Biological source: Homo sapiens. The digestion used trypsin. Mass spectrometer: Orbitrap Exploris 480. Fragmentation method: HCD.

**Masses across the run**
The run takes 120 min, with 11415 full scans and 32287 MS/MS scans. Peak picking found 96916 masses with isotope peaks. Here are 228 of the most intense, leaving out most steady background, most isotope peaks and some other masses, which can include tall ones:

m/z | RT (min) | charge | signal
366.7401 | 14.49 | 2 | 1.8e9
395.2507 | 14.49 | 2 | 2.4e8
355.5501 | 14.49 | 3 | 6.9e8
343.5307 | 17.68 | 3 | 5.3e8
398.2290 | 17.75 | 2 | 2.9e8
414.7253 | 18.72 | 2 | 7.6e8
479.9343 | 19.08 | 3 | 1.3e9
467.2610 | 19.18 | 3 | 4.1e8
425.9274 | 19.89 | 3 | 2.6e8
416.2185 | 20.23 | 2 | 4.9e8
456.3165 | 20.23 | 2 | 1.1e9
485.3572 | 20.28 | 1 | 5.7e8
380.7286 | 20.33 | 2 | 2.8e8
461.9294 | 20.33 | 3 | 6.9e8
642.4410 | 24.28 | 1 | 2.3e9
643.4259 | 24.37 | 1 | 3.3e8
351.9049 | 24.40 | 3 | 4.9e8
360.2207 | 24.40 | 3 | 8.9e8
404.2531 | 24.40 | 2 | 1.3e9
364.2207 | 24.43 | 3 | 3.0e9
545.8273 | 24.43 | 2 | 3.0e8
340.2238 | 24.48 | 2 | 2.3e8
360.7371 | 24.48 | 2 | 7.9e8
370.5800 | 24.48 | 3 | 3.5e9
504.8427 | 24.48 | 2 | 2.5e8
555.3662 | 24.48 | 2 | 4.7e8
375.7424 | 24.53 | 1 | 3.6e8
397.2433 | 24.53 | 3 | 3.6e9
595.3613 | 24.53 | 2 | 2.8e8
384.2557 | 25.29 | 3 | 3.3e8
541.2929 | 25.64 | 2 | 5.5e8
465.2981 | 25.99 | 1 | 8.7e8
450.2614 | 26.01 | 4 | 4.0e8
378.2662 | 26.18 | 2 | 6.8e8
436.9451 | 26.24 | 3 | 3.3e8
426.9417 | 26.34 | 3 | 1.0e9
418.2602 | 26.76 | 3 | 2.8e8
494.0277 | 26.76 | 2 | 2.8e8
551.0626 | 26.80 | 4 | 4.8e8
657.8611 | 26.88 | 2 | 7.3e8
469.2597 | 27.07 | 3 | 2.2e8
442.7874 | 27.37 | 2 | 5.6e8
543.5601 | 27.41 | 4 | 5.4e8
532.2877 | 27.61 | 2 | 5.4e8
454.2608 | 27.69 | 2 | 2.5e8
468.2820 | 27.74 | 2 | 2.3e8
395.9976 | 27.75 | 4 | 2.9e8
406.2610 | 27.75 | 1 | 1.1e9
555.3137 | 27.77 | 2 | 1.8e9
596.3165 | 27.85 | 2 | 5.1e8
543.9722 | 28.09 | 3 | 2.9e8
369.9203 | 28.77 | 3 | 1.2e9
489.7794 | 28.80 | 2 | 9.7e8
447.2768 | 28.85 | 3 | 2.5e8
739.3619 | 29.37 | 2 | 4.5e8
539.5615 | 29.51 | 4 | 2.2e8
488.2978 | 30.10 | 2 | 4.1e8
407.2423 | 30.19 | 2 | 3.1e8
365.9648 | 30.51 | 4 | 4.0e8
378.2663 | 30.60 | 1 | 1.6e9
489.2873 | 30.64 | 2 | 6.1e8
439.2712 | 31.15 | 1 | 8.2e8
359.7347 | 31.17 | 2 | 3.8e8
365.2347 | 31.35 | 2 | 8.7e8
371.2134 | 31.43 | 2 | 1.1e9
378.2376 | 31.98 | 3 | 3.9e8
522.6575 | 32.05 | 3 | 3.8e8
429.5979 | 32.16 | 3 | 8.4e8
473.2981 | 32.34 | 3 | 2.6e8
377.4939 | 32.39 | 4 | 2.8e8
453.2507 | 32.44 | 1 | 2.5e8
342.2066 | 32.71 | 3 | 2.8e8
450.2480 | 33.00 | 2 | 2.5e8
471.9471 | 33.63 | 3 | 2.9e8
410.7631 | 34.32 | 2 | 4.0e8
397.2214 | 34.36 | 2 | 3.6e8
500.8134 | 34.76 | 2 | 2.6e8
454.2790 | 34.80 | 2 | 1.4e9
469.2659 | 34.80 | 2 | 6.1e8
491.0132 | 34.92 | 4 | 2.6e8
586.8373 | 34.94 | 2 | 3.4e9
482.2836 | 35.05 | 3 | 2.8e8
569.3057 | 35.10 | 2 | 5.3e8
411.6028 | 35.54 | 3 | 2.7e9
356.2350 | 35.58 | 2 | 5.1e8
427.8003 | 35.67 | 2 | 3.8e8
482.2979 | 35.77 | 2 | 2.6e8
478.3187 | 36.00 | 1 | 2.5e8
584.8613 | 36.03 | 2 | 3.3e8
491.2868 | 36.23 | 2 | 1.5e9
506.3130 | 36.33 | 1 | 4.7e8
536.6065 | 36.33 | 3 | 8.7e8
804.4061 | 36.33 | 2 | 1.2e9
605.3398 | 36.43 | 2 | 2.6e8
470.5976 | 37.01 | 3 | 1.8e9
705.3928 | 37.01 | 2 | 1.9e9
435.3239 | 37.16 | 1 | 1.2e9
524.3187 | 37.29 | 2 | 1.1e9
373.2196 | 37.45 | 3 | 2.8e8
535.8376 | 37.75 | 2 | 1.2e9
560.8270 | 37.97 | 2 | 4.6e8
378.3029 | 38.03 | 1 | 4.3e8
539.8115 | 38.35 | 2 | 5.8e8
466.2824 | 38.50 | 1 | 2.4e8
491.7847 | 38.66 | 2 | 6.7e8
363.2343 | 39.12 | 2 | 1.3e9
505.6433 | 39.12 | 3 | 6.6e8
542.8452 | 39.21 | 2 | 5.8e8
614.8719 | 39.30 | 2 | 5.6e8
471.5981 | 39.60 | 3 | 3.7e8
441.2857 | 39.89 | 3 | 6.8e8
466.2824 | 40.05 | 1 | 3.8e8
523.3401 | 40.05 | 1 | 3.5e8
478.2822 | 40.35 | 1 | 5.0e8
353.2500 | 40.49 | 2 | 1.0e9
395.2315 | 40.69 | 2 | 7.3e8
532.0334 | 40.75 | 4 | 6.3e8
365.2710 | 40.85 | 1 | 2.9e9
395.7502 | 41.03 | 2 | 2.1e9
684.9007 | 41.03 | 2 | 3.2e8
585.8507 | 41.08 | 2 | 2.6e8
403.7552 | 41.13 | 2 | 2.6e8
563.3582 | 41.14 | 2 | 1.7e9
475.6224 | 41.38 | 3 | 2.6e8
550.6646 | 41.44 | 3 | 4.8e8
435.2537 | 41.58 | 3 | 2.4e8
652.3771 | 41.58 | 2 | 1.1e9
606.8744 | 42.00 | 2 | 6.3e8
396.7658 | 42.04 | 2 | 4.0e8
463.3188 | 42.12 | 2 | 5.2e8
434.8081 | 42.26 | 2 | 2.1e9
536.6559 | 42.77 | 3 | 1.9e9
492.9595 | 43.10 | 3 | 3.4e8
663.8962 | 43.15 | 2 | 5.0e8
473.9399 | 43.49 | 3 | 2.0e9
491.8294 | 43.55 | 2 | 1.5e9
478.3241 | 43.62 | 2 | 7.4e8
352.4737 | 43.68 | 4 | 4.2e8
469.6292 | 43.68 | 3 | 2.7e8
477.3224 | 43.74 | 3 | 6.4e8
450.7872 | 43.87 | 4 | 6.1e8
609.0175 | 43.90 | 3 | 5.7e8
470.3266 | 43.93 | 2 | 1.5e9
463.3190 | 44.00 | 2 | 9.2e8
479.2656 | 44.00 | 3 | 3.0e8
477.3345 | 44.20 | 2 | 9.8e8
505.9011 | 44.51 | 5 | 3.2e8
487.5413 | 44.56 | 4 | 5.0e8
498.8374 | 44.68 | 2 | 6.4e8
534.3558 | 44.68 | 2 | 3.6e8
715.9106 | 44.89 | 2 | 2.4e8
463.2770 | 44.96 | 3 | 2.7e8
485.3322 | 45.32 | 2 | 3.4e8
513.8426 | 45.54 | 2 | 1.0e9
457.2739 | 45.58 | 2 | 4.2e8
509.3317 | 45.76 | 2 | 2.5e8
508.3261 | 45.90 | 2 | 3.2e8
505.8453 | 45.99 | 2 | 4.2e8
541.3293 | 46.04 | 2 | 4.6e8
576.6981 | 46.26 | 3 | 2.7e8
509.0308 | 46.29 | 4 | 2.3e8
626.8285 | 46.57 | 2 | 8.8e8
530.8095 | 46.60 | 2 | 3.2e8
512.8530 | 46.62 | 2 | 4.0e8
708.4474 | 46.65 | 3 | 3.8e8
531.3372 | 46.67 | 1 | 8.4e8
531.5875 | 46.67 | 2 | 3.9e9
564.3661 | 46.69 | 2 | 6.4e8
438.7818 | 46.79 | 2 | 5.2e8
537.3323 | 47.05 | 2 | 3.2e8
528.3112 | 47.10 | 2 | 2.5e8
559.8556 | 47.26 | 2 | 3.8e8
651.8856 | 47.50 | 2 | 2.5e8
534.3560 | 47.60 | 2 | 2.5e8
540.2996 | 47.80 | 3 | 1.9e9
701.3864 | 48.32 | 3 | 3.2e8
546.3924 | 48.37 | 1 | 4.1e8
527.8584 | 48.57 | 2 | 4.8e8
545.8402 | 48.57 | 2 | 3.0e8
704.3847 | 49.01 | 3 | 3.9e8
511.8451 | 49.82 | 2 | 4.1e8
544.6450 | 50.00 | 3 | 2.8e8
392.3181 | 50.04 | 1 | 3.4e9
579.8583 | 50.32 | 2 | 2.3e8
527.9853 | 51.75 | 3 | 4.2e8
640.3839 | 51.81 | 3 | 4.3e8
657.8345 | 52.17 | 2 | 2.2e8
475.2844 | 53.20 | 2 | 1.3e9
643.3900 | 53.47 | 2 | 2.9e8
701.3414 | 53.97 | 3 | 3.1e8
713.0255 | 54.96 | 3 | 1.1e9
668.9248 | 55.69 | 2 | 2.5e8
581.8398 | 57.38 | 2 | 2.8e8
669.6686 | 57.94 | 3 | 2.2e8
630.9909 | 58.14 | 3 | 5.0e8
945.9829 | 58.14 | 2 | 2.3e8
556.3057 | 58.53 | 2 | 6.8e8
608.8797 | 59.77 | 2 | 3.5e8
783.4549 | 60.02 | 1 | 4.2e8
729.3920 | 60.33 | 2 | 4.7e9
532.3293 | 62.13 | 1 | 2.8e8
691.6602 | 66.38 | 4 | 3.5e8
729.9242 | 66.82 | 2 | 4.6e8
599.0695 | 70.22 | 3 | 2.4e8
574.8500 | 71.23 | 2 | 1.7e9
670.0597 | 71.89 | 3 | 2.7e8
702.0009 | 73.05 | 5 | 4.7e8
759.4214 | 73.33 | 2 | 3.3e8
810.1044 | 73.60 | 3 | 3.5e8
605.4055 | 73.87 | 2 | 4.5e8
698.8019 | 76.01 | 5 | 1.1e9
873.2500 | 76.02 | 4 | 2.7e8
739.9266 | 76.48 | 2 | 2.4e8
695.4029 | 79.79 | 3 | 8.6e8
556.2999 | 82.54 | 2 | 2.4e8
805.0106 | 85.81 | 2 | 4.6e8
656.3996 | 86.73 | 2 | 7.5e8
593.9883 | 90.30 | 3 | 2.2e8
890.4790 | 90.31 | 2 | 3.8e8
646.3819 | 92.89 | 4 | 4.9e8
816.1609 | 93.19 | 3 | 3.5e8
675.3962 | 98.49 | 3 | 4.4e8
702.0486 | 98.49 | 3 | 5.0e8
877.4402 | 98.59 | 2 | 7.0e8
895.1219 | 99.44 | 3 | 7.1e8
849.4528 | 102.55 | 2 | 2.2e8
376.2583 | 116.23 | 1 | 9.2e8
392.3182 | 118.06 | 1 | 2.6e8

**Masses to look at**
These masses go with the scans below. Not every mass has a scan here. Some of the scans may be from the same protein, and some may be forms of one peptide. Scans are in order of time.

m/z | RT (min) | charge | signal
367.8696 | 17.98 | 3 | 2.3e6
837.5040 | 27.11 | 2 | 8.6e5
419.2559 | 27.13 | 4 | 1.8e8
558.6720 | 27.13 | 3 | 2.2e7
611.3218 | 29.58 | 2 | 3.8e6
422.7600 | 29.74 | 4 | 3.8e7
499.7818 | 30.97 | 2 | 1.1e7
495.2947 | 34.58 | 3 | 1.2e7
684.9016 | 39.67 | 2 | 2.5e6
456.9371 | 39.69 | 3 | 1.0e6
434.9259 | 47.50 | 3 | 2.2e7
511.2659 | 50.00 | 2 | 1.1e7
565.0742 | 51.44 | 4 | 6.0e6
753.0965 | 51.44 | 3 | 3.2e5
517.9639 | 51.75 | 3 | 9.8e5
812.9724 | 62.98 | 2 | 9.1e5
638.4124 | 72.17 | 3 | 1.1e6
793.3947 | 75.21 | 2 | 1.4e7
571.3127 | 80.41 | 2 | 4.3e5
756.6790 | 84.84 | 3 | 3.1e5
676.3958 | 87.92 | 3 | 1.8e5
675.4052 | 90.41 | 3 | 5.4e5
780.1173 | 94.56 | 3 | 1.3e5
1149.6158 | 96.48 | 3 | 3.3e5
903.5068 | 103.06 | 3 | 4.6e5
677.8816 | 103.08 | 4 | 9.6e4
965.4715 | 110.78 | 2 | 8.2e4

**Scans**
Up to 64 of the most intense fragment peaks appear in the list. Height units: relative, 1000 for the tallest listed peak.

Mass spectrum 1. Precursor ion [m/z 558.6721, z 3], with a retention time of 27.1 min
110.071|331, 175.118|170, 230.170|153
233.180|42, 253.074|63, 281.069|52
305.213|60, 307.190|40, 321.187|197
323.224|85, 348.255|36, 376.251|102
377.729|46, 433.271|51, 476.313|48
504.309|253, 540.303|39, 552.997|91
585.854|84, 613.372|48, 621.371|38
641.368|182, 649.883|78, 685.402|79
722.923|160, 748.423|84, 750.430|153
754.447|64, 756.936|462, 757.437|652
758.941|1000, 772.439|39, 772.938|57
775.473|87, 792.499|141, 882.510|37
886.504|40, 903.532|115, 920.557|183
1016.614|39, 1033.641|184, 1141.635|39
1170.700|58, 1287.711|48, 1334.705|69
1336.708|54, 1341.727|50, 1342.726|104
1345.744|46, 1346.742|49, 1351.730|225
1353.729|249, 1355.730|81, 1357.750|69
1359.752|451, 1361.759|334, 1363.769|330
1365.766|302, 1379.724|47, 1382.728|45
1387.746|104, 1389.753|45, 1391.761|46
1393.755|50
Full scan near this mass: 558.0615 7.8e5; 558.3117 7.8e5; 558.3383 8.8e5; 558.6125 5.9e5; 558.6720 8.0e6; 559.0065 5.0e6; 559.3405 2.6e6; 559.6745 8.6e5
Candidate sequences:
1. [TMTpro]-AGAHLQGGAK[TMTpro]R (near certain, 99%)
Source protein: Glyceraldehyde-3-phosphate dehydrogenase (GAPDH, P04406)
Peak identities:
175.118 y1
792.499 y5
920.557 y6
1033.641 y7
1170.700 y8
585.854 y8^2
621.371 y9^2
649.883 y10^2
376.251 b1
433.271 b2
504.309 b3
641.368 b4
321.187 b4^2
754.447 b5
377.729 b5^2
882.510 b6
775.473 y5-NH3
903.532 y6-NH3
1016.614 y7-NH3
348.255 a1
476.313 a3
613.372 a4
552.997 precursor-NH3^3
110.071 imm H
305.213 intact tag

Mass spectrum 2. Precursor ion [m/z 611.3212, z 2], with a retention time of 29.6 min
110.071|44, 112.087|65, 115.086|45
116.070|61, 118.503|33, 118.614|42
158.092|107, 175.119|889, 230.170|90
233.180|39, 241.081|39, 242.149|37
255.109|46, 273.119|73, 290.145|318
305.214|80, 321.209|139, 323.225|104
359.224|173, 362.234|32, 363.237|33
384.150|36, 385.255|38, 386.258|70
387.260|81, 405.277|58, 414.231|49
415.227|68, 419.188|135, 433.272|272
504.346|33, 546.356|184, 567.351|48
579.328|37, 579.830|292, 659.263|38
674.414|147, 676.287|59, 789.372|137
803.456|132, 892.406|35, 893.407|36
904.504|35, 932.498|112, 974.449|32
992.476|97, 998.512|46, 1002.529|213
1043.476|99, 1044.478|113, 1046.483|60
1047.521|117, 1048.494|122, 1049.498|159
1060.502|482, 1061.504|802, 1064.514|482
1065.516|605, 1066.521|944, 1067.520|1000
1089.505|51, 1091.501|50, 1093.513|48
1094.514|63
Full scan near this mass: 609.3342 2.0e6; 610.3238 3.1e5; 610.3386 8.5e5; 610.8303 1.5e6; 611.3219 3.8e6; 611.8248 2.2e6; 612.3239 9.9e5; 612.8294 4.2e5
Candidate sequences:
1. [TMTpro]-QLQEEDR (near certain, 99%)
Source protein: Calcium uniporter protein, mitochondrial (MCU, Q8NE86)
Peak identities:
175.119 y1
290.145 y2
419.188 y3
676.287 y5
789.372 y6
433.272 b1
546.356 b2
674.414 b3
803.456 b4
932.498 b5
1047.521 b6
158.092 y1-NH3
273.119 y2-NH3
659.263 y5-NH3
405.277 a1
904.504 a5
112.087 imm R-NH3
305.214 intact tag

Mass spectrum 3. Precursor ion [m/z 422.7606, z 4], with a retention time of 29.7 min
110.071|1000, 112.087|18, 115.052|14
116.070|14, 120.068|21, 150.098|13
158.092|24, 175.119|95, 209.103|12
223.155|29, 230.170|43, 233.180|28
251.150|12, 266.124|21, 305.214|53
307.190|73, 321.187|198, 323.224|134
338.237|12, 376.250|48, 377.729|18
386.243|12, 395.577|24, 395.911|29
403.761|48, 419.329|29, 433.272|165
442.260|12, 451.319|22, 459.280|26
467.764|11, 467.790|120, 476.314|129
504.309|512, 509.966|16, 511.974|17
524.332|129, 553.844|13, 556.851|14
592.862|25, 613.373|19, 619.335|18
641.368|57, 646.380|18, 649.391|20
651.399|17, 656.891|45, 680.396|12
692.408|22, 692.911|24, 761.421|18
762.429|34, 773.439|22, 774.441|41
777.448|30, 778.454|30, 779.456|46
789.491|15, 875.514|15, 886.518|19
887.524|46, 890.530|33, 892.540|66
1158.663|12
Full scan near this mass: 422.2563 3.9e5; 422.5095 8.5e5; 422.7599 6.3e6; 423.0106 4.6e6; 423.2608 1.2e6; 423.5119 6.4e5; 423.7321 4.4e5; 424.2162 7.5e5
Candidate sequences: none found

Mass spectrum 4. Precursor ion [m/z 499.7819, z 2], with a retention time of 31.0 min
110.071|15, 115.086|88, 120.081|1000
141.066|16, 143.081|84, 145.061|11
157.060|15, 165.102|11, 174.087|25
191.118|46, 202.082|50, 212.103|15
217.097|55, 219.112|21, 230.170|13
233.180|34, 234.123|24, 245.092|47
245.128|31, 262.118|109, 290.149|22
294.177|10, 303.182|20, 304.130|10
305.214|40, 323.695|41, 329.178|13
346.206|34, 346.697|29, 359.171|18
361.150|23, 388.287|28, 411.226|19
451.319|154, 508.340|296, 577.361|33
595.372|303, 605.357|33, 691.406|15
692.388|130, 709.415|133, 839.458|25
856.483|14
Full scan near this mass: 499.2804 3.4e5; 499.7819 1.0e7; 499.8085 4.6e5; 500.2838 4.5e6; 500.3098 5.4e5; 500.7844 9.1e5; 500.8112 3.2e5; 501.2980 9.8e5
Candidate sequences:
1. AAFNSGK[TMTpro] (near certain, 98%)
Source protein: Glyceraldehyde-3-phosphate dehydrogenase (GAPDH, P04406)
Peak identities:
451.319 y1
508.340 y2
595.372 y3
709.415 y4
856.483 y5
143.081 b2
290.149 b3
577.361 y3-H2O
691.406 y4-H2O
692.388 y4-NH3
346.206 y4-H2O^2
346.697 y4-NH3^2
839.458 y5-NH3
115.086 a2
145.061 int SG
174.087 int NS-CO
191.118 int AF-CO
202.082 int NS
219.112 int AF
234.123 int FN-CO
262.118 int FN
120.081 imm F
305.214 intact tag

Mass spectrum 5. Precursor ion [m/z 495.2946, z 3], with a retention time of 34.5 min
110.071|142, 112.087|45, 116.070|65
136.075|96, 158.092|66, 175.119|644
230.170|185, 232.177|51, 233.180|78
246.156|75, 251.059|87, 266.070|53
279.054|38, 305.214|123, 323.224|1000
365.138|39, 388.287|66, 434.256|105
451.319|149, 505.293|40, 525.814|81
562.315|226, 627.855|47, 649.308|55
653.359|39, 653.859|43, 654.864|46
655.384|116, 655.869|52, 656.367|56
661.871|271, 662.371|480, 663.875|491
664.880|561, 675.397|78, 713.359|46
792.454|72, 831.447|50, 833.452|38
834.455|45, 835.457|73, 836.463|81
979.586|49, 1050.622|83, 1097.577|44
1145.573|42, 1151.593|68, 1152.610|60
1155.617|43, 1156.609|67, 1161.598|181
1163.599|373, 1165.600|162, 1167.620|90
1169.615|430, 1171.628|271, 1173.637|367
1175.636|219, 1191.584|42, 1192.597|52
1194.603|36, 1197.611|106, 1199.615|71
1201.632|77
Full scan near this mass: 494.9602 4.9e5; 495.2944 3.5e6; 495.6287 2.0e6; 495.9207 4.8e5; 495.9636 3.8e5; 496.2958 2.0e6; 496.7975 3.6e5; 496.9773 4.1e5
Candidate sequences:
1. [TMTpro]-EAGISK[TMTpro]DR (near certain, 98%)
Source protein: Transaldolase (TALDO1, P37837)
Peak identities:
175.119 y1
979.586 y6
1050.622 y7
525.814 y7^2
434.256 b1
505.293 b2
562.315 b3
675.397 b4
655.384 b7^2
158.092 y1-NH3
792.454 y4-NH3
112.087 imm R-NH3
305.214 intact tag

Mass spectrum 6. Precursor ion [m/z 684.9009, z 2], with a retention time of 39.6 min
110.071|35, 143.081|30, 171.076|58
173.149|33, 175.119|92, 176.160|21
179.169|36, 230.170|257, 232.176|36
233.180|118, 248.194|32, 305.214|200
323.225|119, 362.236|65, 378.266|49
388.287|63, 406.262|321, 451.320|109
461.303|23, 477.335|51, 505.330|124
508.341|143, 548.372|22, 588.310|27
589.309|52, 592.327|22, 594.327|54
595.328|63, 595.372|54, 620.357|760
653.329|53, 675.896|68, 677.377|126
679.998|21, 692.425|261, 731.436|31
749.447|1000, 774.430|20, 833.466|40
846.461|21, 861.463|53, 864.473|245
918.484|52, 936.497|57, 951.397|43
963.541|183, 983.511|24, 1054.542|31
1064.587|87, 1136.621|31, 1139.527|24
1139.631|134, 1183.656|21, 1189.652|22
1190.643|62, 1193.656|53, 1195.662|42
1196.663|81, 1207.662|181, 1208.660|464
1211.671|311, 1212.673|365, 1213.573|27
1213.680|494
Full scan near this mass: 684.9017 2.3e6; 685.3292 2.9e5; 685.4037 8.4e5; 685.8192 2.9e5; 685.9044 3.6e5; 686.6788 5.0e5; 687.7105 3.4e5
Candidate sequences:
1. [TMTpro]-TVDGPSGK[TMTpro] (near certain, 99%)
Source protein: Glyceraldehyde-3-phosphate dehydrogenase (GAPDH, P04406)
Peak identities:
451.320 y1
508.341 y2
595.372 y3
692.425 y4
749.447 y5
864.473 y6
963.541 y7
406.262 b1
505.330 b2
620.357 b3
677.377 b4
774.430 b5
861.463 b6
918.484 b7
731.436 y5-H2O
846.461 y6-H2O
378.266 a1
477.335 a2
833.466 a6
675.896 precursor-H2O^2
305.214 intact tag

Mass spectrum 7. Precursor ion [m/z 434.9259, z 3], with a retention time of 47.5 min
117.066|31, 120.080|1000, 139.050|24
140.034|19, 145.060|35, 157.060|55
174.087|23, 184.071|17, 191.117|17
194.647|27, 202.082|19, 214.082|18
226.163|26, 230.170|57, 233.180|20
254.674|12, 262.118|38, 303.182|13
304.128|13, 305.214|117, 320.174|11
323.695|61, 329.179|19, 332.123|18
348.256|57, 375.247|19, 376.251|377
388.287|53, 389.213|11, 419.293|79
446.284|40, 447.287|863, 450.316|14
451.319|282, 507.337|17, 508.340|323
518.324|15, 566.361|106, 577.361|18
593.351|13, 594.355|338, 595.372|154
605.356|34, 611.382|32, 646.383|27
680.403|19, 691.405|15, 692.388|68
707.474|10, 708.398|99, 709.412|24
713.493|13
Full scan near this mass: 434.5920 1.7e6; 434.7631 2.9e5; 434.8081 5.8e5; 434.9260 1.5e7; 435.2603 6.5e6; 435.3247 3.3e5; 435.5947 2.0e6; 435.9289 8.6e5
Against scan 4, this peptide measures about 304.21 Da heavier. The peaks in common include scan 4's y1, y2, y3 and y4. Moved by the same mass: that scan's b2 to 447.287, b3 to 594.355.
Candidate sequences:
1. [TMTpro]-AAFNSGK[TMTpro] (near certain, 99%)
Source protein: Glyceraldehyde-3-phosphate dehydrogenase (GAPDH, P04406)
Peak identities:
451.319 y1
226.163 y1^2
508.340 y2
254.674 y2^2
595.372 y3
709.412 y4
376.251 b1
447.287 b2
594.355 b3
708.398 b4
577.361 y3-H2O
691.405 y4-H2O
692.388 y4-NH3
348.256 a1
419.293 a2
566.361 a3
680.403 a4
117.066 int SG-CO
145.060 int SG
174.087 int NS-CO
184.071 int NS-H2O
202.082 int NS
262.118 int FN
120.080 imm F
305.214 intact tag

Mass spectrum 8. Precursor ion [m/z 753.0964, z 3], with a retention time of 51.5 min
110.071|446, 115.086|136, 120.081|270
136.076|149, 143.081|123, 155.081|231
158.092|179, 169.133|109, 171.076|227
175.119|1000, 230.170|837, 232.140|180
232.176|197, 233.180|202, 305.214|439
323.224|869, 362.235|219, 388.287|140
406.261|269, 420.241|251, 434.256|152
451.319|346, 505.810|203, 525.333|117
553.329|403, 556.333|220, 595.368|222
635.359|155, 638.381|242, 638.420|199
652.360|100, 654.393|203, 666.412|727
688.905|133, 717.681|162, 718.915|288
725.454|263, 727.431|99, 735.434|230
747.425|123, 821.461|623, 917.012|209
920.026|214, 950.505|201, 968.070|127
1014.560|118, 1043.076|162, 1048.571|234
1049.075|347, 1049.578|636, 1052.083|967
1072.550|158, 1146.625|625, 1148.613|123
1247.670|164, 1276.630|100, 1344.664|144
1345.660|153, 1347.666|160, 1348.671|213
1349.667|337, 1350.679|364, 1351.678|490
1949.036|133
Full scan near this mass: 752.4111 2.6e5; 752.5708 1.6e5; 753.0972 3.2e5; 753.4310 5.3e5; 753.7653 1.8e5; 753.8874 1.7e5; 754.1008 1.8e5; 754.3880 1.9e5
Candidate sequences:
1. [TMTpro]-DTGK[TMTpro]TPVEPEVAIHR (near certain, 99%)
Source protein: Small ribosomal subunit protein uS10 (RPS20, P60866)
Peak identities:
175.119 y1
595.368 y5
821.461 y7
950.505 y8
1049.578 y9
1146.625 y10
1247.670 y11
420.241 b1
505.810 b4^2
556.333 b5^2
654.393 b7^2
718.915 b8^2
917.012 b12^2
158.092 y1-NH3
747.425 precursor-NH3^3
110.071 imm H
305.214 intact tag

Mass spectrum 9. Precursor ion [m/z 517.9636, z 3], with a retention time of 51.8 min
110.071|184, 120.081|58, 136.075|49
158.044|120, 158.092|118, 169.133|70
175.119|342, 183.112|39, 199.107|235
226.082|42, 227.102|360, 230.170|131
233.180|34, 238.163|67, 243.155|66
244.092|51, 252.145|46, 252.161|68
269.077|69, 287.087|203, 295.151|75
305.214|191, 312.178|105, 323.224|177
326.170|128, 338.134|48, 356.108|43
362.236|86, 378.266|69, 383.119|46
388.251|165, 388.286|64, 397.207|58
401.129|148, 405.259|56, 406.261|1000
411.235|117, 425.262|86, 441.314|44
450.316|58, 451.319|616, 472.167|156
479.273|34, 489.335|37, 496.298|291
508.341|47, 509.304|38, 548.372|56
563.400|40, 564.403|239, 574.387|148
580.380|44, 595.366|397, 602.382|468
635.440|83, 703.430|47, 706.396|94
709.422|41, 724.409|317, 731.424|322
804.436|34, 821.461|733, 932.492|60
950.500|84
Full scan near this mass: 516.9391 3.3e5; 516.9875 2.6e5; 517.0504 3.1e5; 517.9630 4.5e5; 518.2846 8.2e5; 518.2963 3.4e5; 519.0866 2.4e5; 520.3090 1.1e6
Against scan 8, the neutral mass is about 705.40 Da lighter. Recurring here: scan 8's y1, y5, y7 and y8.
Candidate sequences:
1. [TMTpro]-TPVEPEVAIHR (near certain, 99%)
Source protein: Small ribosomal subunit protein uS10 (RPS20, P60866)
Peak identities:
175.119 y1
312.178 y2
425.262 y3
496.298 y4
595.366 y5
724.409 y6
821.461 y7
411.235 y7^2
950.500 y8
406.261 b1
602.382 b3
731.424 b4
158.092 y1-NH3
295.151 y2-NH3
479.273 y4-NH3
706.396 y6-H2O
804.436 y7-NH3
932.492 y8-H2O
378.266 a1
574.387 a3
703.430 a4
199.107 int EP-CO
227.102 int EP
326.170 int PVE
397.207 int PEVA
110.071 imm H
305.214 intact tag

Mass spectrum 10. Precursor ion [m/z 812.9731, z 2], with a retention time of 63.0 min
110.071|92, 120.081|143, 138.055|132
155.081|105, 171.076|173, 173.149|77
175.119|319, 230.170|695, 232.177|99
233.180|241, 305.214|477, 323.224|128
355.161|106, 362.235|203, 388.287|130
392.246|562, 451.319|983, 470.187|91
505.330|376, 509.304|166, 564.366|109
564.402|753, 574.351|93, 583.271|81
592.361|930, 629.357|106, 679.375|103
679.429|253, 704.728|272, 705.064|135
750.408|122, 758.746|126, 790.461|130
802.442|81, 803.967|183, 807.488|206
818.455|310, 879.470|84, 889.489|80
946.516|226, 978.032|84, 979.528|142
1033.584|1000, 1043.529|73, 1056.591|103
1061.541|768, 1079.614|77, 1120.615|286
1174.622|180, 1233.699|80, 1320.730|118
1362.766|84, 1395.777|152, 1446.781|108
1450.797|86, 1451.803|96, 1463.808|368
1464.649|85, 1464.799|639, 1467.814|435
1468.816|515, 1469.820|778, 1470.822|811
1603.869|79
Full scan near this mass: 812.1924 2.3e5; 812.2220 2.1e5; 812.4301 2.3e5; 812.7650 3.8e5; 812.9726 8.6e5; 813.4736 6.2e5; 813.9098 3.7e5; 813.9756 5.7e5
Candidate sequences:
1. [TMTpro]-SLSPEQDIK[TMTpro] (near certain, 99%)
Source protein: Acyl-coenzyme A thioesterase 9, mitochondrial (ACOT9, Q9Y305)
Peak identities:
451.319 y1
564.402 y2
679.429 y3
807.488 y4
1033.584 y6
1120.615 y7
1233.699 y8
392.246 b1
505.330 b2
592.361 b3
818.455 b5
946.516 b6
1061.541 b7
1174.622 b8
790.461 y4-NH3
574.351 b3-H2O
1043.529 b7-H2O
564.366 a3
803.967 precursor-H2O^2
355.161 int PEQ
470.187 int PEQD
583.271 int PEQDI
305.214 intact tag

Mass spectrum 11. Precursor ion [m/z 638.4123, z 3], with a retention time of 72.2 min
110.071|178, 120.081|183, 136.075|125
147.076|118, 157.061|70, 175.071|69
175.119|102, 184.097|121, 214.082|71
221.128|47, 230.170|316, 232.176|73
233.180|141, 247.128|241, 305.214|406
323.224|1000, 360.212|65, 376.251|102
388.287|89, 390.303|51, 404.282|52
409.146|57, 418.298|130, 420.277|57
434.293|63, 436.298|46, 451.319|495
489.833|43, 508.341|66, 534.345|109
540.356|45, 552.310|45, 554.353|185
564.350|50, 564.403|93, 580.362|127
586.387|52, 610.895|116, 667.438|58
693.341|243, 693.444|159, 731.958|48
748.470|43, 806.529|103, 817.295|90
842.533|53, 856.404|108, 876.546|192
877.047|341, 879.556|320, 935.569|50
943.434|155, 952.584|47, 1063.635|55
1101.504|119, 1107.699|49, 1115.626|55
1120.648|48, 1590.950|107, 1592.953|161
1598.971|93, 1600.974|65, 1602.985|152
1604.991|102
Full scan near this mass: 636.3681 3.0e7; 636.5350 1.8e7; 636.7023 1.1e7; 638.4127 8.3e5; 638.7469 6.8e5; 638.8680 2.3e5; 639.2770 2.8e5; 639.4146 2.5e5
Candidate sequences:
1. [TMTpro]-LK[TMTpro]QEILEK[TMTpro] (likely, 80%)
2. [TMTpro]-LQK[TMTpro]ELLEK[TMTpro] (long shot, 15%)
Source protein: FK506-binding protein 15 (FKBP15, Q5T1M5), if the peptide is right
Peak identities, assuming the first:
451.319 y1
580.362 y2
693.444 y3
806.529 y4
935.569 y5
1063.635 y6
748.470 y7^2
418.298 b1
489.833 b3^2
1107.699 b4
554.353 b4^2
610.895 b5^2
667.438 b6^2
731.958 b7^2
434.293 y1-NH3
390.303 a1
305.214 intact tag

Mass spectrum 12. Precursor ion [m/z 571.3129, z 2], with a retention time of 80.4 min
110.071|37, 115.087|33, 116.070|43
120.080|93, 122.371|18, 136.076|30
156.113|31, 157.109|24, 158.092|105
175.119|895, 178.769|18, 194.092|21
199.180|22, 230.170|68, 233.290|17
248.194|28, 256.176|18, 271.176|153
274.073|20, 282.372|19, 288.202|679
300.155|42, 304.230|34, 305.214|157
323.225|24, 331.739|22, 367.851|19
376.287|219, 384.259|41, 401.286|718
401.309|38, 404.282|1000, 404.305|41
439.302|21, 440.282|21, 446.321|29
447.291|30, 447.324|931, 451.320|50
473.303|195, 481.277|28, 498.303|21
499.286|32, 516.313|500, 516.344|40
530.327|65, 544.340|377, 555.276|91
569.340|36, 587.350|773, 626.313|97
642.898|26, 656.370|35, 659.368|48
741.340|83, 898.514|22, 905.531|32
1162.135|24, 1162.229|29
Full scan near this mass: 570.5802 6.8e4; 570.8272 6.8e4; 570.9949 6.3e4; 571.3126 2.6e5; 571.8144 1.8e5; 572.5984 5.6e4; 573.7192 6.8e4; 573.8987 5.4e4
Candidate sequences:
1. [TMTpro]-VC[Trioxidation]ADLIR (very likely, 90%)
Source protein: Small ribosomal subunit protein uS10 (RPS20, P60866)
Peak identities:
175.119 y1
288.202 y2
401.286 y3
516.313 y4
587.350 y5
404.282 b1
555.276 b2
626.313 b3
741.340 b4
157.109 y1-H2O
158.092 y1-NH3
271.176 y2-NH3
384.259 y3-NH3
498.303 y4-H2O
499.286 y4-NH3
569.340 y5-H2O
376.287 a1
300.155 int ADL
305.214 intact tag

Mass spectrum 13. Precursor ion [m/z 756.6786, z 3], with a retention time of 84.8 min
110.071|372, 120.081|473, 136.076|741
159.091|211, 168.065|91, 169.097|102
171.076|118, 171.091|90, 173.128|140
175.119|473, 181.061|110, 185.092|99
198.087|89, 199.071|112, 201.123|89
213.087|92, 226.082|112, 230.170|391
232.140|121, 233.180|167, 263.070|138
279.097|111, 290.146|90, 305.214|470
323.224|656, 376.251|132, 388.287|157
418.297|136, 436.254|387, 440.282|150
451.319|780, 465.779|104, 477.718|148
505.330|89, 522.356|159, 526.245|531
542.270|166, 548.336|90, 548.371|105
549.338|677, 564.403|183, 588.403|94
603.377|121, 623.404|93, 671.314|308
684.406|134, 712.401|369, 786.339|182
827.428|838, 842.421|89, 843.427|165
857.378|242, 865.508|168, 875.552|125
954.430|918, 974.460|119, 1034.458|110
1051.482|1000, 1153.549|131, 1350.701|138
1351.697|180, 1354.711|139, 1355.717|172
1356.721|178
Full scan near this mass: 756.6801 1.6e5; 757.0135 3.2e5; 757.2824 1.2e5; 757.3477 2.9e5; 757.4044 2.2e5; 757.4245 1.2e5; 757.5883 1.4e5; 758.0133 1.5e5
Candidate sequences:
1. [TMTpro]-MLYDM[Oxidation]ENPPADEYFGR (near certain, 99%)
Source protein: Lipoma-preferred partner (LPP, Q93052)
Peak identities:
175.119 y1
232.140 y2
542.270 y4
671.314 y5
786.339 y6
857.378 y7
954.430 y8
477.718 y8^2
1051.482 y9
526.245 y9^2
436.254 b1
549.338 b2
712.401 b3
827.428 b4
974.460 b5
1034.458 y9-NH3
1153.549 b7-CH4SO
684.406 a3
169.097 int PA
263.070 int DM[Oxidation]
279.097 int YD
120.081 imm F
136.076 imm Y
305.214 intact tag

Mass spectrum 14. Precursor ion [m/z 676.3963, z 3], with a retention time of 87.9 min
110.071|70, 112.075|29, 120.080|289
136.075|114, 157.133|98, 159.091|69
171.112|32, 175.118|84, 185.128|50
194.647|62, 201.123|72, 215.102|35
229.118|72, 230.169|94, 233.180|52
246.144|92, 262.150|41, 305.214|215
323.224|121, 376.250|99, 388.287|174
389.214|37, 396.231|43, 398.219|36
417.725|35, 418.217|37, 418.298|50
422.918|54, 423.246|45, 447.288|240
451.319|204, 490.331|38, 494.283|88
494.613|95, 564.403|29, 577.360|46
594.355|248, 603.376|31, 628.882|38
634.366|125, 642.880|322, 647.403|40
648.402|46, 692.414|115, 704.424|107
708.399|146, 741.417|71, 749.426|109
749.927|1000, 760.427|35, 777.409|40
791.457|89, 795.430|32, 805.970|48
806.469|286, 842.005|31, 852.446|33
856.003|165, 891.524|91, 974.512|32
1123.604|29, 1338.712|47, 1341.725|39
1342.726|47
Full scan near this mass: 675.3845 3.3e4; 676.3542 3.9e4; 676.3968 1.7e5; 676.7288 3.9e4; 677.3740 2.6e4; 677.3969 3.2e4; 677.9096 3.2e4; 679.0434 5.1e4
Compared with scan 7, this peptide measures about 724.41 Da heavier. Recurring here: that scan's b1, b2, b3 and b4.
Candidate sequences:
1. [TMTpro]-AAFNSGK[TMTpro]VDIVAIN (near certain, 99%)
Source protein: Glyceraldehyde-3-phosphate dehydrogenase (GAPDH, P04406)
Peak identities:
246.144 y2
376.250 b1
447.288 b2
594.355 b3
708.399 b4
795.430 b5
852.446 b6
642.880 b7^2
692.414 b8^2
749.927 b9^2
806.469 b10^2
856.003 b11^2
891.524 b12^2
229.118 y2-NH3
634.366 b7-NH3^2
741.417 b9-NH3^2
157.133 int AI-CO
171.112 int VA
185.128 int AI
215.102 int VD
490.331 int GK[TMTpro]
577.360 int SGK[TMTpro]
647.403 int K[TMTpro]VD
704.424 int GK[TMTpro]VD
120.080 imm F
305.214 intact tag

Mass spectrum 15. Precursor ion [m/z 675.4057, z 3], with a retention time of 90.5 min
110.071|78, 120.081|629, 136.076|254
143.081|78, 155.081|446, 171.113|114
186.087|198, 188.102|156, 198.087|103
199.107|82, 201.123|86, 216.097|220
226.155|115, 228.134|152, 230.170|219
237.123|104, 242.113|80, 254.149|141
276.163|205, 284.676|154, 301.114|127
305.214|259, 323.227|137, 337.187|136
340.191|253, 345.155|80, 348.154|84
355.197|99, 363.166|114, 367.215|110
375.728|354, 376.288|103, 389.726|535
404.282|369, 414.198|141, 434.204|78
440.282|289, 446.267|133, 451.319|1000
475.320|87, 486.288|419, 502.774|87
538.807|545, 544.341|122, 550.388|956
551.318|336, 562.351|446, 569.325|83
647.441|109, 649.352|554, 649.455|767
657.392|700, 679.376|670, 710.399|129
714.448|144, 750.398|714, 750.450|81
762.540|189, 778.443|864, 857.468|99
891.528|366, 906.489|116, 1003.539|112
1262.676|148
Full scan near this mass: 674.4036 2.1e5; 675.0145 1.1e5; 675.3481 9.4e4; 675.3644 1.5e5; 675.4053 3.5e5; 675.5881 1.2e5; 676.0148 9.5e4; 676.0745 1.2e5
Candidate sequences:
1. [TMTpro]-VM[Oxidation]QVLNADAIVVK[TMTpro] (near certain, 99%)
Source protein: Staphylococcal nuclease domain-containing protein 1 (SND1, Q7KZF4)
Peak identities:
451.319 y1
550.388 y2
649.455 y3
762.540 y4
404.282 b1
551.318 b2
679.376 b3
778.443 b4
891.528 b5
1262.676 b9
714.448 b4-CH4SO
376.288 a1
750.450 a4
301.114 int NAD
414.198 int LNAD
305.214 intact tag

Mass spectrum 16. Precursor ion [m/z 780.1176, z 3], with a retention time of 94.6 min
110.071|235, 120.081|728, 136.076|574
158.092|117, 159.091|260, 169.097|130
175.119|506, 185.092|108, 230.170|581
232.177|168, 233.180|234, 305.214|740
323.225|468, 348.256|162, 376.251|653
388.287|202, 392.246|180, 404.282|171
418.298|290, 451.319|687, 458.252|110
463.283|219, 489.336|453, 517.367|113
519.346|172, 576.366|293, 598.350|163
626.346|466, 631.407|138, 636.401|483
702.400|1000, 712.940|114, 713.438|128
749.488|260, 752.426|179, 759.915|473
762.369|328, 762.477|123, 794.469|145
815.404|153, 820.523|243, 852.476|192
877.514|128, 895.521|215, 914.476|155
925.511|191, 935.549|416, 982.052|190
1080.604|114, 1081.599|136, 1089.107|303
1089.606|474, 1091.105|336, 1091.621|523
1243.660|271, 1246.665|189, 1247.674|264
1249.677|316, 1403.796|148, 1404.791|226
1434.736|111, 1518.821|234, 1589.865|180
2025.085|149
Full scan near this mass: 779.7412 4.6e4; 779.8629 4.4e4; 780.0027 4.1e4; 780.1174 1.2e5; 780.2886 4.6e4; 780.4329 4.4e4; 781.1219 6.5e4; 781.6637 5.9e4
Candidate sequences:
1. [TMTpro]-AIFLADGK[TMTpro]VFTTGFSR (near certain, 99%)
Source protein: Coronin-1B (CORO1B, Q9BR76)
Peak identities:
175.119 y1
815.404 y7
914.476 y8
1403.796 y10
702.400 y10^2
1518.821 y11
759.915 y11^2
1589.865 y12
925.511 y14^2
982.052 y15^2
376.251 b1
489.336 b2
636.401 b3
749.488 b4
820.523 b5
935.549 b6
712.940 b8^2
762.477 b9^2
158.092 y1-NH3
348.256 a1
120.081 imm F
305.214 intact tag
713.438 b8^2 iso1
1404.791 y10 iso1

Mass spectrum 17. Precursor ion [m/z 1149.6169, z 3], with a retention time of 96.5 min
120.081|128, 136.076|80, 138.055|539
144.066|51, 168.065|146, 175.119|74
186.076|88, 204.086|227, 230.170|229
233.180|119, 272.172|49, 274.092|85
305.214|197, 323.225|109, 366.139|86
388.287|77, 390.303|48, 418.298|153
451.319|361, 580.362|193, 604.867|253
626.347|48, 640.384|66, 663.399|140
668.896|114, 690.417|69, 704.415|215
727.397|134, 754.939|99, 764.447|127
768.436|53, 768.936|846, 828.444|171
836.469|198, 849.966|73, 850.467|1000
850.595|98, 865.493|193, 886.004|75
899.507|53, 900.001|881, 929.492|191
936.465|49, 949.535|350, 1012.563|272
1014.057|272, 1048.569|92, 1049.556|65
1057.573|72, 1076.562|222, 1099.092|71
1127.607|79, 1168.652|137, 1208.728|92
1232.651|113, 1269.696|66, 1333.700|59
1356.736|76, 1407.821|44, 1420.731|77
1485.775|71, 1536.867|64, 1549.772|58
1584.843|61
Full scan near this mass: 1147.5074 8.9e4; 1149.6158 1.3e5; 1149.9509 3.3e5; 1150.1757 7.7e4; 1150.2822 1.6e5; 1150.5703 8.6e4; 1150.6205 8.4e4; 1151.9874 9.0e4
Candidate sequences:
1. [TMTpro]-IK[TMTpro]WGDAGAEYVVESTGVFTTM[Oxidation]EK[TMTpro] (near certain, 99%)
Source protein: Glyceraldehyde-3-phosphate dehydrogenase (GAPDH, P04406)
Peak identities:
451.319 y1
580.362 y2
727.397 y3
828.444 y4
929.492 y5
1076.562 y6
1232.651 y8
1333.700 y9
1420.731 y10
1549.772 y11
418.298 b1
850.595 b2
1208.728 b5
604.867 b5^2
640.384 b6^2
668.896 b7^2
1407.821 b8
704.415 b8^2
1536.867 b9
768.936 b9^2
850.467 b10^2
900.001 b11^2
949.535 b12^2
1014.057 b13^2
1057.573 b14^2
663.399 y3-CH4SO
764.447 y4-CH4SO
865.493 y5-CH4SO
1012.563 y6-CH4SO
1168.652 y8-CH4SO
1269.696 y9-CH4SO
1356.736 y10-CH4SO
1485.775 y11-CH4SO
1584.843 y12-CH4SO
1048.569 b14-H2O^2
1099.092 b15-H2O^2
1127.607 b16-H2O^2
390.303 a1
120.081 imm F
136.076 imm Y
305.214 intact tag

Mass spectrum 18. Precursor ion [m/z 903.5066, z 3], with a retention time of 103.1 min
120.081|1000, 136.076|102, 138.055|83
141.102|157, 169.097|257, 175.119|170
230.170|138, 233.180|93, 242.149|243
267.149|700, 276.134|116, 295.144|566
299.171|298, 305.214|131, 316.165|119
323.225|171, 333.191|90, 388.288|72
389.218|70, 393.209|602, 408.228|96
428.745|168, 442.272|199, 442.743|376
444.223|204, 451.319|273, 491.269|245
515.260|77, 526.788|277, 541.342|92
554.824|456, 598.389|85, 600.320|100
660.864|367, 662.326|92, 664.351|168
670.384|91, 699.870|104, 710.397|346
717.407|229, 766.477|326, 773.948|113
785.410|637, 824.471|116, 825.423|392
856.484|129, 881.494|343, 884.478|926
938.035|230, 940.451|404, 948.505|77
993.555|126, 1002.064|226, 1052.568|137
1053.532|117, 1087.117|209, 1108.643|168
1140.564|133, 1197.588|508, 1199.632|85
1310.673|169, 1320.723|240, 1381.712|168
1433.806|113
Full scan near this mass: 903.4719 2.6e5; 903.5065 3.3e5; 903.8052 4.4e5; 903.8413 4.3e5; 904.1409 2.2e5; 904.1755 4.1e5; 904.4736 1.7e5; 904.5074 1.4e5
Candidate sequences:
1. FFLQGIQLNTILPDARDPAFK[TMTpro] (near certain, 99%)
Source protein: Lysosome-associated membrane glycoprotein 1 (LAMP1, P11279)
Peak identities:
451.319 y1
598.389 y2
766.477 y4
1108.643 y7
554.824 y7^2
1320.723 y9
660.864 y9^2
1433.806 y10
717.407 y10^2
773.948 y11^2
824.471 y12^2
938.035 y14^2
1002.064 y15^2
1087.117 y17^2
295.144 b2
408.228 b3
993.555 y15-NH3^2
267.149 a2
299.171 int LQG
316.165 int PAF
389.218 int FLQ
120.081 imm F
305.214 intact tag

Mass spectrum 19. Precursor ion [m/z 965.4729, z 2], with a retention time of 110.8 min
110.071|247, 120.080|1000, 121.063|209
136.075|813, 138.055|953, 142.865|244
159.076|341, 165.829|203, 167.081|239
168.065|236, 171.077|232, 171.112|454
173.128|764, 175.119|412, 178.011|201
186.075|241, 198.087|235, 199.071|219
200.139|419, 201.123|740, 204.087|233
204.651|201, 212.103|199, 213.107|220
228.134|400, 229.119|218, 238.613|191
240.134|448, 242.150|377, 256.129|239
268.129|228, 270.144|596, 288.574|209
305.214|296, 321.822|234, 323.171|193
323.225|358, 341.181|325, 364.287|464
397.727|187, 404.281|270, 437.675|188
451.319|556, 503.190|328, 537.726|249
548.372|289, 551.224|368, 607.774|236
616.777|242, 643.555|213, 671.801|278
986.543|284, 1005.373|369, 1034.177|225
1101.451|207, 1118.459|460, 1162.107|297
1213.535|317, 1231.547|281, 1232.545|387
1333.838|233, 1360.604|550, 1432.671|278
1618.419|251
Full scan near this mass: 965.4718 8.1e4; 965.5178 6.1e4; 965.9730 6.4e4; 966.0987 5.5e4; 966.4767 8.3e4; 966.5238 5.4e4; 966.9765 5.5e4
Candidate sequences: no peptide assigned

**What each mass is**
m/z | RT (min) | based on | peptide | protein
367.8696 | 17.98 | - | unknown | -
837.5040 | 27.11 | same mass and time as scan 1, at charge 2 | [TMTpro]-AGAHLQGGAK[TMTpro]R | GAPDH
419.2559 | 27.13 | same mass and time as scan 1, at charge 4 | [TMTpro]-AGAHLQGGAK[TMTpro]R | GAPDH
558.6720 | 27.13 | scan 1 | [TMTpro]-AGAHLQGGAK[TMTpro]R | GAPDH
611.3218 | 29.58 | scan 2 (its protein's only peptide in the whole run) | [TMTpro]-QLQEEDR | MCU (rests on one peptide)
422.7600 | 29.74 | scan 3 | unknown | -
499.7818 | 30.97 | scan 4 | AAFNSGK[TMTpro] | GAPDH
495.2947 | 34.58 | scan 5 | [TMTpro]-EAGISK[TMTpro]DR | TALDO1
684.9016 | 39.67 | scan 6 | [TMTpro]-TVDGPSGK[TMTpro] | GAPDH
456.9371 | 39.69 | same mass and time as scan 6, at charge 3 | [TMTpro]-TVDGPSGK[TMTpro] | GAPDH
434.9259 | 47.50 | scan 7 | [TMTpro]-AAFNSGK[TMTpro] | GAPDH
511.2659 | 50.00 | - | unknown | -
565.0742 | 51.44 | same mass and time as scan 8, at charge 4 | [TMTpro]-DTGK[TMTpro]TPVEPEVAIHR | RPS20
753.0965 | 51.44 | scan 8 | [TMTpro]-DTGK[TMTpro]TPVEPEVAIHR | RPS20
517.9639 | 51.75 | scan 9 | [TMTpro]-TPVEPEVAIHR | RPS20
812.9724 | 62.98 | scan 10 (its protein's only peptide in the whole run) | [TMTpro]-SLSPEQDIK[TMTpro] | ACOT9 (rests on one peptide)
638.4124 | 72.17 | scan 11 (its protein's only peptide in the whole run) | [TMTpro]-LK[TMTpro]QEILEK[TMTpro] (uncertain) | FKBP15, if the peptide is right (rests on one peptide)
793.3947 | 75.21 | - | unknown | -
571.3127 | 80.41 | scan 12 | [TMTpro]-VC[Trioxidation]ADLIR | RPS20
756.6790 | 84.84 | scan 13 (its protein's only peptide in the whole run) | [TMTpro]-MLYDM[Oxidation]ENPPADEYFGR | LPP (rests on one peptide)
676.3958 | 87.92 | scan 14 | [TMTpro]-AAFNSGK[TMTpro]VDIVAIN | GAPDH
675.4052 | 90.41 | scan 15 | [TMTpro]-VM[Oxidation]QVLNADAIVVK[TMTpro] | SND1
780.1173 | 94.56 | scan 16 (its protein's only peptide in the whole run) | [TMTpro]-AIFLADGK[TMTpro]VFTTGFSR | CORO1B (rests on one peptide)
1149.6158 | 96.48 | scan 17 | [TMTpro]-IK[TMTpro]WGDAGAEYVVESTGVFTTM[Oxidation]EK[TMTpro] | GAPDH
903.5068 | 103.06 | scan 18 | FFLQGIQLNTILPDARDPAFK[TMTpro] | LAMP1
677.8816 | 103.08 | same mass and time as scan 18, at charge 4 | FFLQGIQLNTILPDARDPAFK[TMTpro] | LAMP1
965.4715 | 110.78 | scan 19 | unknown | -

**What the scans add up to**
- Scans 1, 4, 6, 7, 14 and 17: 5 peptides of Glyceraldehyde-3-phosphate dehydrogenase (GAPDH, P04406). These scans cover residues 21-34, 85-118 and 187-194 of its 335 residues.
- Scans 8, 9 and 12: 3 peptides of Small ribosomal subunit protein uS10 (RPS20, P60866). These scans cover residues 5-19 and 35-41 of its 119 residues.